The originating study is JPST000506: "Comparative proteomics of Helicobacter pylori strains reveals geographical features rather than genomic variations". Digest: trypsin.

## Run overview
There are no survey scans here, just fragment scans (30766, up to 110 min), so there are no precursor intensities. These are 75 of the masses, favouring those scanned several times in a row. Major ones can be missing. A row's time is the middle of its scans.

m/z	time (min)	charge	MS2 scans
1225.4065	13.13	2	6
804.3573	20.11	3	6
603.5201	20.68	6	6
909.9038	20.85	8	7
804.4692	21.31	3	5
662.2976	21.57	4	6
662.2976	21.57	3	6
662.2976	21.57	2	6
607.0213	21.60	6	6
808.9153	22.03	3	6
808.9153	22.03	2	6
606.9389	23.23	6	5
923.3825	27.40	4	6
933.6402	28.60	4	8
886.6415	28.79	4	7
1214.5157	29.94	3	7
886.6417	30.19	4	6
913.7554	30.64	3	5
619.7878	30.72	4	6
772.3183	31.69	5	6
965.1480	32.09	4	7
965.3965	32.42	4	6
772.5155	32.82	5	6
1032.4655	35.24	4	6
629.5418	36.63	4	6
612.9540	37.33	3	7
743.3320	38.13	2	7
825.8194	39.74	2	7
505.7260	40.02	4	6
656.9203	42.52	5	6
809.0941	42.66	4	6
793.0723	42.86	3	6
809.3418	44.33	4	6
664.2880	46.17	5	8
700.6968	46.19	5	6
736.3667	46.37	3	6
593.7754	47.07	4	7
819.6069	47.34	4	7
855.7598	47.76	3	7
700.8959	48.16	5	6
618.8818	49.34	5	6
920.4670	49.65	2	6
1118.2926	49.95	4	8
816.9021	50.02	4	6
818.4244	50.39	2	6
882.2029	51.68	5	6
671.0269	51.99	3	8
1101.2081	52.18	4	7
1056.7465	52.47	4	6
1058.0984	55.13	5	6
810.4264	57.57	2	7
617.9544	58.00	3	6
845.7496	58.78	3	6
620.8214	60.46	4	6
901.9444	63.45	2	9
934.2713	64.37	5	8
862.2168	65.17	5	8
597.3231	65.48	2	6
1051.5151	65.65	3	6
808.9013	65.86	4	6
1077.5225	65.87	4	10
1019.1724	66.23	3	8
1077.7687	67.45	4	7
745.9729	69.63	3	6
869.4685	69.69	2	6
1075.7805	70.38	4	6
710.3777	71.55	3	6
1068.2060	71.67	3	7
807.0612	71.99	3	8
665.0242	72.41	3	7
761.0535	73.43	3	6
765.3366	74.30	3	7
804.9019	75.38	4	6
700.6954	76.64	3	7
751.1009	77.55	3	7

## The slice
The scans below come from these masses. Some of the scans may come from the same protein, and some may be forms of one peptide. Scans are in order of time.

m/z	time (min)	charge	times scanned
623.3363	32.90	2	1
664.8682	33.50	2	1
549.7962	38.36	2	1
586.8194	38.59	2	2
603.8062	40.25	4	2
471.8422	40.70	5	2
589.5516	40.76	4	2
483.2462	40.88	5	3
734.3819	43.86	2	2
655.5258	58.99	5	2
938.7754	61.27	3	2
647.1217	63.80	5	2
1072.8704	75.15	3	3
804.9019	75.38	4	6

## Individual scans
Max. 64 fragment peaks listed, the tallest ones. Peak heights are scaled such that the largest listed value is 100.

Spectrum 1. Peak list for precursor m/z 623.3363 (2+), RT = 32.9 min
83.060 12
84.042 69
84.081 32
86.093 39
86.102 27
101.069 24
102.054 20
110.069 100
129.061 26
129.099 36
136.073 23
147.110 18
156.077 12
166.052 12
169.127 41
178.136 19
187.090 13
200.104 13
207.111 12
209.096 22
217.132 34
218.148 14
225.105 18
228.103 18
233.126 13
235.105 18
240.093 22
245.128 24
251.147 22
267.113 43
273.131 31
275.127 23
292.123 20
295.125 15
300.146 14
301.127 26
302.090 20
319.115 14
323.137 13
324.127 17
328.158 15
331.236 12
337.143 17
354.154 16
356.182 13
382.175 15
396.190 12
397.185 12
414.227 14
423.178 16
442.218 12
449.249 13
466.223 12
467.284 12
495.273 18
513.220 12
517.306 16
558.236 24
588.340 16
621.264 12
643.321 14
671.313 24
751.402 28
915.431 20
Explained peaks: 110.069 Imm-H; 84.042 Imm-E-H2O; 86.093 a1; 129.099 y1-H2O; 217.132 a2; 84.081 Imm-K-NH3; 751.402 y7; 245.128 b2; 136.073 Imm-Y; 102.054 Imm-E; 292.123 YAG internal; 915.431 b8; 495.273 b4; 147.110 y1; 588.340 y6; 517.306 y5; 218.148 y2; 356.182 b6-H2O++; 331.236 y3; 467.284 a4
Sequence: LMLHYAGELAK [99%]
From: Urease subunit alpha (ureA, P14916)

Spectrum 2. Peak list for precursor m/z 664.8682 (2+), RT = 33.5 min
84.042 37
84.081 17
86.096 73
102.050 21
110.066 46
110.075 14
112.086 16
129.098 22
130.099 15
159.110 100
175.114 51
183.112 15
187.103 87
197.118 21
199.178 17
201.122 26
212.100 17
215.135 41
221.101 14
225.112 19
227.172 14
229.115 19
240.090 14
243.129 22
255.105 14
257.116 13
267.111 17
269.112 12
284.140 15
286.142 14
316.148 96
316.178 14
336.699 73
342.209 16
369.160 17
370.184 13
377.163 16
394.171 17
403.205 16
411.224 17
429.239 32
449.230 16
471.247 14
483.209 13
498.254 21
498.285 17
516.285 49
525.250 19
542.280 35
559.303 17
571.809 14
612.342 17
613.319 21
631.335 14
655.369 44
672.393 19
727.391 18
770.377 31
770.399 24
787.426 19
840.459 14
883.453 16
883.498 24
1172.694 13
Explained peaks: 159.110 a2; 316.148 b3; 187.103 b2; 336.699 y6++; 86.096 Imm-L/I; 175.114 y1; 655.369 y6-NH3; 215.135 EL-CO internal; 84.042 Imm-E-H2O; 542.280 y5-NH3; 429.239 b4; 201.122 VE-CO internal; 770.399 y7-NH3; 243.129 EL internal; 229.115 VE internal; 672.393 y6; 787.426 y7; 199.178 LI-CO internal; 411.224 b4-H2O; 498.285 y9-H2O++; 559.303 y5; 612.342 y11-H2O++; 883.453 y8-NH3; 112.086 Imm-R-NH3; 227.172 LI internal; 286.142 DIG internal; 471.247 ELID internal; 571.809 y10++
Sequence: SVELIDIGGNRR [99%]
From: Urease subunit alpha (ureA, P14916)

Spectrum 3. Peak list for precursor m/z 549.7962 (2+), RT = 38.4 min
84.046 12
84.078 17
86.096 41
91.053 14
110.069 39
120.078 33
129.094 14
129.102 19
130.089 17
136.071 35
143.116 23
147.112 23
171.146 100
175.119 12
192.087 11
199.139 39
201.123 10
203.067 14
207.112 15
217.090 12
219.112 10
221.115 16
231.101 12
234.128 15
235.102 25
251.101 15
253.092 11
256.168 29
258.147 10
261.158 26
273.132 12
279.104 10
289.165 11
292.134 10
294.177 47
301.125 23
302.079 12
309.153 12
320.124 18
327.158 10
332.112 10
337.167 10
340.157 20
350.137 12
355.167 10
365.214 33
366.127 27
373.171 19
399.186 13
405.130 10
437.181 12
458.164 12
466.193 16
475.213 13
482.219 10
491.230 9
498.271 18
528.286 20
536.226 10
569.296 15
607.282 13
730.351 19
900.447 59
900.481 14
Explained peaks: 171.146 a2; 900.447 y8; 294.177 y2; 86.096 Imm-L/I; 199.139 b2; 365.214 y3; 256.168 b3; 366.127 SDY internal; 147.112 y1; 528.286 y4; 129.102 y1-H2O; 373.171 GISD internal; 730.351 y6; 130.089 y1-NH3; 84.078 Imm-K-NH3; 350.137 DYA internal; 258.147 GIS internal
Sequence: VVGISDYAFK [99%]
From: ABC transporter substrate-binding protein (HG562_07875, A0AAE7TS00)

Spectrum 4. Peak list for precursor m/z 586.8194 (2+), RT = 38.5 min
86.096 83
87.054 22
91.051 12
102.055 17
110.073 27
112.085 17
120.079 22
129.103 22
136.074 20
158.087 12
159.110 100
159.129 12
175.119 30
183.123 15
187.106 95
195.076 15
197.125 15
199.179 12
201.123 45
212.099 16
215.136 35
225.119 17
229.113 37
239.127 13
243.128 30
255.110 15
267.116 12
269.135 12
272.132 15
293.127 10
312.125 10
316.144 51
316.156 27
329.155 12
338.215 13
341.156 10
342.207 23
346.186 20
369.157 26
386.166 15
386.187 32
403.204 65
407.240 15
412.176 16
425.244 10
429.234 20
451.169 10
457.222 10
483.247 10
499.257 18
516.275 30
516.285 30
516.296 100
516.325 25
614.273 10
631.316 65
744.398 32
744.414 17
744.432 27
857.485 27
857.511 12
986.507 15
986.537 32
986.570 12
Compared with scan 2, the neutral mass is about 156.10 Da lighter. Shared peaks include that scan's b2, b3, b4 and y1. Moved by the same mass: scan 2's y5 to 403.204 (y4 here), y6 to 516.285 (y5 here), y7 to 631.316 (y6 here).
Explained peaks: 159.110 a2; 187.106 b2; 86.096 Imm-L/I; 403.204 y4; 631.316 y6; 744.398 y7; 986.537 y9; 516.285 y5; 175.119 y1; 316.156 b3; 857.485 y8; 342.207 VEL internal; 87.054 Imm-N; 346.186 y3; 429.234 b4; 499.257 y5-NH3; 102.055 Imm-E; 112.085 Imm-R-NH3; 272.132 y2-NH3; 329.155 y3-NH3
Sequence: SVELIDIGGNR [99%]
From: Urease subunit alpha (ureA, P14916)

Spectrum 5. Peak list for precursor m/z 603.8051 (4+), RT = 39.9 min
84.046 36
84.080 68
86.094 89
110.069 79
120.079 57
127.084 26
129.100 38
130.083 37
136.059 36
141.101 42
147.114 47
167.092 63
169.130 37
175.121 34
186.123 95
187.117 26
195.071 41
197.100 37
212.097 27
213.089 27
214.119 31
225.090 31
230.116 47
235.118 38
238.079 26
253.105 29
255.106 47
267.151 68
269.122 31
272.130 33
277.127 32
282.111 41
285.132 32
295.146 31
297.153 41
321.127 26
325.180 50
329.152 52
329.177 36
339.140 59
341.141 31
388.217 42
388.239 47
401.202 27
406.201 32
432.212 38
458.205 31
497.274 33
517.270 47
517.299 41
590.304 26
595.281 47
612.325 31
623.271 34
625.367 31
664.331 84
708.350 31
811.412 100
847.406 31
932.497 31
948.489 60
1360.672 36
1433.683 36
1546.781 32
Explained peaks: 811.412 y6; 186.123 a2; 86.094 Imm-L/I; 664.331 y5; 110.069 Imm-H; 948.489 y7; 339.140 GSH[+57.0215] internal; 120.079 Imm-F; 388.239 y3; 517.270 y4; 432.212 FHF internal; 197.100 b2-NH3; 84.046 Imm-E-H2O; 1433.683 y11; 175.121 y1; 272.130 y2-NH3; 406.201 y6++; 1546.781 y12; 214.119 b2; 708.350 y11-H2O++; 321.127 GSH[+57.0215]-H2O internal
Sequence: NVGDRPVQIGSH[+57.0215]FHFFEVNR [20%]; alternatively [+57.0215]-NVGDRPVQIGSHFHFFEVNR [10%]; alternatively NVGDRPVQIGSHFH[+57.0215]FFEVNR [5%]; alternatively anything else [65%]
The doubt is over which residue is modified.
From: Urease subunit alpha (ureA, P14916), if the peptide is right

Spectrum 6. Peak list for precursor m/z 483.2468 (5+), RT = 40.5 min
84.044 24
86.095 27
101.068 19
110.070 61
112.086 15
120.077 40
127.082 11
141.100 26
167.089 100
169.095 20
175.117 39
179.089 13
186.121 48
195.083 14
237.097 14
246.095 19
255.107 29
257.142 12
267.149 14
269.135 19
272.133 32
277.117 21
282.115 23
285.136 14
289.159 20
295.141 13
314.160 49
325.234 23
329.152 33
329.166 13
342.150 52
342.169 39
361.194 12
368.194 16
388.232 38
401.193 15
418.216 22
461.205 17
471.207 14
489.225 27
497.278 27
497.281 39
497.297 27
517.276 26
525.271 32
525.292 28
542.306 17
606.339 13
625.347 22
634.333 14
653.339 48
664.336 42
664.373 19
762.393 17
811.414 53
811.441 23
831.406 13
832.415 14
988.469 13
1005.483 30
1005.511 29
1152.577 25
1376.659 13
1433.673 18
Explained peaks: 110.070 Imm-H; 811.414 y6; 186.121 a2; 664.336 y5; 175.117 y1; 388.232 y3; 329.152 GDR internal; 272.133 y2-NH3; 1005.483 y7; 1005.511 y16-NH3++; 86.095 Imm-L/I; 489.225 FH[+57.0215]F internal; 517.276 y4; 1152.577 y8; 84.044 Imm-E-H2O; 282.115 GSH internal; 289.159 y2; 101.068 Imm-Q; 1433.673 y11; 112.086 Imm-R-NH3; 988.469 y7-NH3; 1376.659 y10; 361.194 b7-NH3++
Sequence: NVGDRPVQIGSHFH[+57.0215]FFEVNR [75%]; alternatively [+57.0215]-NVGDRPVQIGSHFHFFEVNR [15%]; alternatively anything else [10%]
The doubt is over which residue is modified.
From: Urease subunit alpha (ureA, P14916)

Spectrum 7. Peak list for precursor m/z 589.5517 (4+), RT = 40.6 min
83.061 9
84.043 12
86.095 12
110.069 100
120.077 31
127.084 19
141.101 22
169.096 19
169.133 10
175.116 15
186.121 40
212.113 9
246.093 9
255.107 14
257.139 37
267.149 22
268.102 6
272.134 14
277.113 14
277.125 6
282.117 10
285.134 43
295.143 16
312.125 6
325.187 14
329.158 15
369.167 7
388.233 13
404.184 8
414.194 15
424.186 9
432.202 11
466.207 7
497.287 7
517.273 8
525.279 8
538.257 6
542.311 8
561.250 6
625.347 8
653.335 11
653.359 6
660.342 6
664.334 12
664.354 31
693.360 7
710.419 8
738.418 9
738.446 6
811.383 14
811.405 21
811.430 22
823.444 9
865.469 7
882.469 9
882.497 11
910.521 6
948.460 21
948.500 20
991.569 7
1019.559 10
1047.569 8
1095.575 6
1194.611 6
Explained peaks: 110.069 Imm-H; 186.121 a2; 811.405 y6; 948.460 y7; 175.116 y1; 329.158 GDR internal; 325.187 PVQ internal; 272.134 y2-NH3; 388.233 y3; 84.043 Imm-E-H2O; 86.095 Imm-L/I; 664.334 y5; 432.202 FHF internal; 282.117 GSH internal; 1019.559 b10-NH3; 738.418 b7; 424.186 FFE internal; 517.273 y4; 466.207 y7-NH3++; 561.250 HFFE internal; 1095.575 y8; 660.342 y10++
Sequence: NVGDRPVQIGSHFHFFEVNR [90%]
From: Urease subunit alpha (ureA, P14916)

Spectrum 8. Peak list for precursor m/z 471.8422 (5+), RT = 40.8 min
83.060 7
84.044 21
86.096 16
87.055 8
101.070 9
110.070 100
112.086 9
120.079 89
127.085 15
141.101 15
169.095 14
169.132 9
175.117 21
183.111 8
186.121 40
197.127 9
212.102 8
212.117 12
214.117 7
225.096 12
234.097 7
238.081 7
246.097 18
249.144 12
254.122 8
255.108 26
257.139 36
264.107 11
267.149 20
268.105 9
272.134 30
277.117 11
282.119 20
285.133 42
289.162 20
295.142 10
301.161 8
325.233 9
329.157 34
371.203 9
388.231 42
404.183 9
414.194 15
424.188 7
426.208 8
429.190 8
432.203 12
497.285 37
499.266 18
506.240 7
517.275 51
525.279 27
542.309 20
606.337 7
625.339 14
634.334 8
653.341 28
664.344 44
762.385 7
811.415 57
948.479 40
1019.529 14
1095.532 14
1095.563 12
Same neutral mass as scan 7, in a different charge state and at about the same time. The peaks in common include scan 7's y1, y3, y4, y5, y6 and y7.
Explained peaks: 110.070 Imm-H; 120.079 Imm-F; 811.415 y6; 517.275 y4; 664.344 y5; 388.231 y3; 285.133 HF internal; 186.121 a2; 948.479 y7; 257.139 HF-CO internal; 329.157 GDR internal; 272.134 y2-NH3; 84.044 Imm-E-H2O; 175.117 y1; 282.119 GSH internal; 267.149 FF-CO internal; 289.162 y2; 499.266 y4-H2O; 86.096 Imm-L/I; 1095.532 y8; 1019.529 b10-NH3; 432.203 FHF internal; 225.096 SH internal; 264.107 GSH-H2O internal; 277.117 FE internal; 295.142 FF internal; 371.203 y3-NH3; 101.070 Imm-Q; 112.086 Imm-R-NH3; 197.127 PV internal; 169.132 PV-CO internal; 87.055 a1; 254.122 b3-NH3; 429.190 GSHF internal; 426.208 GDRP internal; 424.188 FFE internal; 214.117 b2
Sequence: NVGDRPVQIGSHFHFFEVNR [90%]
From: Urease subunit alpha (ureA, P14916)

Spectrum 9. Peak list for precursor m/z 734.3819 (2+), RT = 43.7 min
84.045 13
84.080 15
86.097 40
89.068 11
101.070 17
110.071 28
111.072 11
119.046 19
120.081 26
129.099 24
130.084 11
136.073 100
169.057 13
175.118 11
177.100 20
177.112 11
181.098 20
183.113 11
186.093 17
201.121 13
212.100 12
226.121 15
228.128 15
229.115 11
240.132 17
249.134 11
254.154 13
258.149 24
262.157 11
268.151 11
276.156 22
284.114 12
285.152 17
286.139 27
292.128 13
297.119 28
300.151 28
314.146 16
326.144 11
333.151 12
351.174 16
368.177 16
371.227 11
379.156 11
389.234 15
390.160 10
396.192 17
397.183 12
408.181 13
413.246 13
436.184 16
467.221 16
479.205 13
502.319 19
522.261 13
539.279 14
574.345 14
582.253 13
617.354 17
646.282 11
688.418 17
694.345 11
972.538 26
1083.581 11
Explained peaks: 136.073 Imm-Y; 86.097 Imm-L/I; 300.151 ADL internal; 286.139 VAD internal; 972.538 y9; 120.081 Imm-F; 129.099 y1-H2O; 258.149 y2-H2O; 276.156 y2; 177.100 a2; 502.319 y4; 617.354 y5; 101.070 Imm-Q; 285.152 GQV internal; 314.146 QGQ internal; 84.080 Imm-K-NH3; 389.234 y3; 479.205 b4-NH3; 84.045 Imm-E-H2O; 413.246 ADLI internal; 1083.581 y10-NH3; 130.084 y1-NH3; 371.227 y3-H2O
Sequence: GFYQGQVADLIEK [90%]
From: Glutathione hydrolase proenzyme (BIZ48_07095, A0A1Q9JC25)

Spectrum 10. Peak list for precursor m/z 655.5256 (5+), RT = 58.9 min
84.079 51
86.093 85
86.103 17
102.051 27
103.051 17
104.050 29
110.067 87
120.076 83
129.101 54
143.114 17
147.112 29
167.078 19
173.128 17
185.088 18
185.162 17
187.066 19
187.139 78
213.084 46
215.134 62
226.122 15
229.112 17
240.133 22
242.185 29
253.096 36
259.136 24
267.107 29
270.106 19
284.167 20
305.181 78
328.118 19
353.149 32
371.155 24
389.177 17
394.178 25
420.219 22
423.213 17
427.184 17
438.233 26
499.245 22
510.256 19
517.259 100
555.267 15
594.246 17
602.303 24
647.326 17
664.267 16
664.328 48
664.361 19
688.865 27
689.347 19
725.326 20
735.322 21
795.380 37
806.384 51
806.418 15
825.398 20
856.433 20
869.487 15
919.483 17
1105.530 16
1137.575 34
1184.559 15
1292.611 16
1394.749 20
Explained peaks: none made
Sequence: unassigned

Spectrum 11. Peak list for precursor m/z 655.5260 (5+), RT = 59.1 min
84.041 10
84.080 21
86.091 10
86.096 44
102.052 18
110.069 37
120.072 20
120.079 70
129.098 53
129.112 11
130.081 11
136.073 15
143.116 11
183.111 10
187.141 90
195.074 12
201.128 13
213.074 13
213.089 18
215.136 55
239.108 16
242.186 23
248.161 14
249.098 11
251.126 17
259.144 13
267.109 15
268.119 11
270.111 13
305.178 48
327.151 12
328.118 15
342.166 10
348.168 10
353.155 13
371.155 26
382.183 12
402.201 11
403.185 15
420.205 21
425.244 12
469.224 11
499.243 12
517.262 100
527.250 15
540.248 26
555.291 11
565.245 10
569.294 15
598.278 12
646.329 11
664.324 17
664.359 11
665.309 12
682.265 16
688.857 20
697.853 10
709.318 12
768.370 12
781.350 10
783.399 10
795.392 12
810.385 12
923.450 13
Explained peaks: none made
Sequence: unassigned

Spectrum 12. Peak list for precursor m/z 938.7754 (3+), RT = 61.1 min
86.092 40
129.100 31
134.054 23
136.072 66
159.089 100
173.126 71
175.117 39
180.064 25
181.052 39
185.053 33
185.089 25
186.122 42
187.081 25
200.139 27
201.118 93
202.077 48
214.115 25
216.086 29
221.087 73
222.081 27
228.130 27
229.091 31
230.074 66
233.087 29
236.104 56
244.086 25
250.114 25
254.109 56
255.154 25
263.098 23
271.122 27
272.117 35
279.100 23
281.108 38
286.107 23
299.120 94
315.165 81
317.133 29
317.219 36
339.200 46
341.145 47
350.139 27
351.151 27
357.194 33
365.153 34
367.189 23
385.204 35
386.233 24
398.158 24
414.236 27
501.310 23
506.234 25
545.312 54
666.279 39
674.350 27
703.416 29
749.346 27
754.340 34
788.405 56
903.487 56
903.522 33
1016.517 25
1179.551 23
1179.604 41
Explained peaks: 159.089 Imm-W; 230.074 b2; 788.405 y7; 545.312 y5; 202.077 a2; 317.219 y3; 129.100 y1-H2O; 414.236 y4-NH3; 674.350 y6; 1016.517 y9; 1179.551 y10
Sequence: DNSPSSISNYWLDGVYDINENNGIK [90%]
From: TonB-dependent receptor family protein (F7218_02790, A0A7K1NZE2)

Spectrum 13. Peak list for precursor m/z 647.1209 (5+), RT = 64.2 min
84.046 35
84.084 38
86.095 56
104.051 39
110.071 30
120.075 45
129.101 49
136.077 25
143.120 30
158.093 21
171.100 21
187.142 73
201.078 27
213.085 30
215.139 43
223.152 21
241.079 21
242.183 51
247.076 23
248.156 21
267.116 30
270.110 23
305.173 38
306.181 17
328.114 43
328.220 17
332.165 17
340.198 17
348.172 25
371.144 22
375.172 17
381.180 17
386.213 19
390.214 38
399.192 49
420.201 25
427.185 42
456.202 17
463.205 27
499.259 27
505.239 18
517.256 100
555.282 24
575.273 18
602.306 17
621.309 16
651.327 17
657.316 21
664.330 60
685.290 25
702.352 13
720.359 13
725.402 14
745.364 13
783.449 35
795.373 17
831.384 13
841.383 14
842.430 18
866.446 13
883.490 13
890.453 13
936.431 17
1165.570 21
Explained peaks: 517.256 y5; 187.142 a2; 664.330 y6; 86.095 Imm-L/I; 129.101 y1-H2O; 215.139 b2; 104.051 Imm-M; 305.173 y3; 84.046 Imm-E-H2O; 110.071 Imm-H; 499.259 y5-H2O; 420.201 y4; 270.110 PDG internal; 248.156 y2; 1165.570 y11; 842.430 b16-H2O++; 306.181 y3 iso1; 340.198 KPN internal; 795.373 y7; 328.220 b3; 332.165 SMI internal; 621.309 y17+++; 720.359 b14-H2O++
Sequence: TLLKPNDVM[+15.9949]DGVASMIHEVGIEAMFPDGTK [60%]; alternatively TLLKPNDVMDGVASM[+15.9949]IHEVGIEAMFPDGTK [30%]
The doubt is over which residue is modified.
From: a variant or close relative of Urease subunit alpha (ureA, P14916)

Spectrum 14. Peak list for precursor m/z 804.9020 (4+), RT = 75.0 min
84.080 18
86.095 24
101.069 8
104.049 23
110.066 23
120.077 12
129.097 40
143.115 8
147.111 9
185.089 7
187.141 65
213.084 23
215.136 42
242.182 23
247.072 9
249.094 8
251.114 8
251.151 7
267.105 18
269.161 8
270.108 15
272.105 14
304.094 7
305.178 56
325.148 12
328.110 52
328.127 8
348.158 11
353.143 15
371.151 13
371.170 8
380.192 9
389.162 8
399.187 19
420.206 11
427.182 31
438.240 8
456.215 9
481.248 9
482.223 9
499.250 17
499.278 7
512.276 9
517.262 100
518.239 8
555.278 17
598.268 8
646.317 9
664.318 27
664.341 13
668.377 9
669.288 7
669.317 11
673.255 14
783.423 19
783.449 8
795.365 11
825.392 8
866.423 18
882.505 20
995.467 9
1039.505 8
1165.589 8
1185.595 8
Explained peaks: 517.262 y5; 187.141 a2; 305.178 y3; 328.110 PDD internal; 215.136 b2; 427.182 PDDV internal; 86.095 Imm-L/I; 213.084 PD internal; 242.182 LK internal; 882.505 b8; 783.423 b7; 866.423 y8; 84.080 Imm-K-NH3; 267.105 HE internal; 499.250 y5-H2O; 270.108 PDG internal; 673.255 PDDVMD internal; 371.151 PDGT internal; 664.341 y6; 669.317 b13-H2O++; 795.365 y7; 420.206 y4; 247.072 MD internal; 380.192 IHE internal; 668.377 b6; 995.467 y9; 456.215 KPDD internal; 147.111 y1; 646.317 y6-H2O; 249.094 HE-H2O internal; 1165.589 y11; 1185.595 b11; 251.151 IH internal; 304.094 MDG internal; 185.089 PD-CO internal
Sequence: TLLKPDDVMDGVASMIHEVGIEAMFPDGTK [90%]
From: Urease subunit alpha (ureA, P14916)

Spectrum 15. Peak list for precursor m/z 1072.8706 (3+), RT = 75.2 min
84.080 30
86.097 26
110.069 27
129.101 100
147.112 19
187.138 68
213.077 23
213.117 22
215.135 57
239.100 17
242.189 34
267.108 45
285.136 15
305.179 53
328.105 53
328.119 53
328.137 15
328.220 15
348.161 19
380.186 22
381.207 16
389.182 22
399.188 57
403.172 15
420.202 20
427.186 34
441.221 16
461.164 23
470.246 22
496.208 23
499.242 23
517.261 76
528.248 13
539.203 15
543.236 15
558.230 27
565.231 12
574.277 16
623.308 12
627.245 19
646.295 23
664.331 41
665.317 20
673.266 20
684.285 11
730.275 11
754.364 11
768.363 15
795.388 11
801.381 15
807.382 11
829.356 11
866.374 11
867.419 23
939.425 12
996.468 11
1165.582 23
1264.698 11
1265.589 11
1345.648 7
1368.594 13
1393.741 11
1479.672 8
The same neutral mass as scan 14, in a different charge state and at about the same time. The peaks in common include that scan's b2, y1, y3, y4, y5, y6 and y11.
Explained peaks: 129.101 y1-H2O; 517.261 y5; 187.138 a2; 215.135 b2; 305.179 y3; 664.331 y6; 427.186 PDDV internal; 84.080 Imm-K-NH3; 110.069 Imm-H; 86.097 Imm-L/I; 499.242 y5-H2O; 646.295 y6-H2O; 1165.582 y11; 461.164 DDVM internal; 380.186 IHE internal; 389.182 y7-H2O++; 420.202 y4; 147.112 y1; 574.277 y11-H2O++; 328.220 b3; 403.172 y4-NH3; 795.388 y7; 866.374 y8; 996.468 b9-NH3
Sequence: TLLKPDDVMDGVASMIHEVGIEAMFPDGTK [80%]; alternatively TLLKPNDVMDGVASMIHEVGIEAMFPDGTK with an M+1 precursor [10%]
The evidence is split between these peptides.
From: Urease subunit alpha (ureA, P14916), if the peptide is right

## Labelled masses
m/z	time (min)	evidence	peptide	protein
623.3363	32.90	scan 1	LMLHYAGELAK	ureA
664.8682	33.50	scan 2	SVELIDIGGNRR	ureA
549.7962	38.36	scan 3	VVGISDYAFK	ABC transporter substrate-binding protein (A0AAE7TS00)
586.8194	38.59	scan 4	SVELIDIGGNR	ureA
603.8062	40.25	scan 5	NVGDRPVQIGSH[+57.0215]FHFFEVNR (only a guess)	ureA, if the peptide is right
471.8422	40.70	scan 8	NVGDRPVQIGSHFHFFEVNR	ureA
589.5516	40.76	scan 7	NVGDRPVQIGSHFHFFEVNR	ureA
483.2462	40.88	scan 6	NVGDRPVQIGSHFH[+57.0215]FFEVNR (site uncertain)	ureA
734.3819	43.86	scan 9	GFYQGQVADLIEK	Glutathione hydrolase proenzyme (A0A1Q9JC25)
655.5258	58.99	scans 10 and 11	no label	-
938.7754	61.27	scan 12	DNSPSSISNYWLDGVYDINENNGIK	TonB-dependent receptor family protein (A0A7K1NZE2)
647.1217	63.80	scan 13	TLLKPNDVM[+15.9949]DGVASMIHEVGIEAMFPDGTK (site uncertain)	a variant or close relative of ureA
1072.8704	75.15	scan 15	TLLKPDDVMDGVASMIHEVGIEAMFPDGTK (uncertain)	ureA, if the peptide is right
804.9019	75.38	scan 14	TLLKPDDVMDGVASMIHEVGIEAMFPDGTK	ureA

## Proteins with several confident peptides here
- Scans 1, 2, 4, 6, 7, 8, 13 and 14: 6 peptides of Urease subunit alpha (ureA, P14916) or of its close relatives. Scans 5 and 15 may belong here too.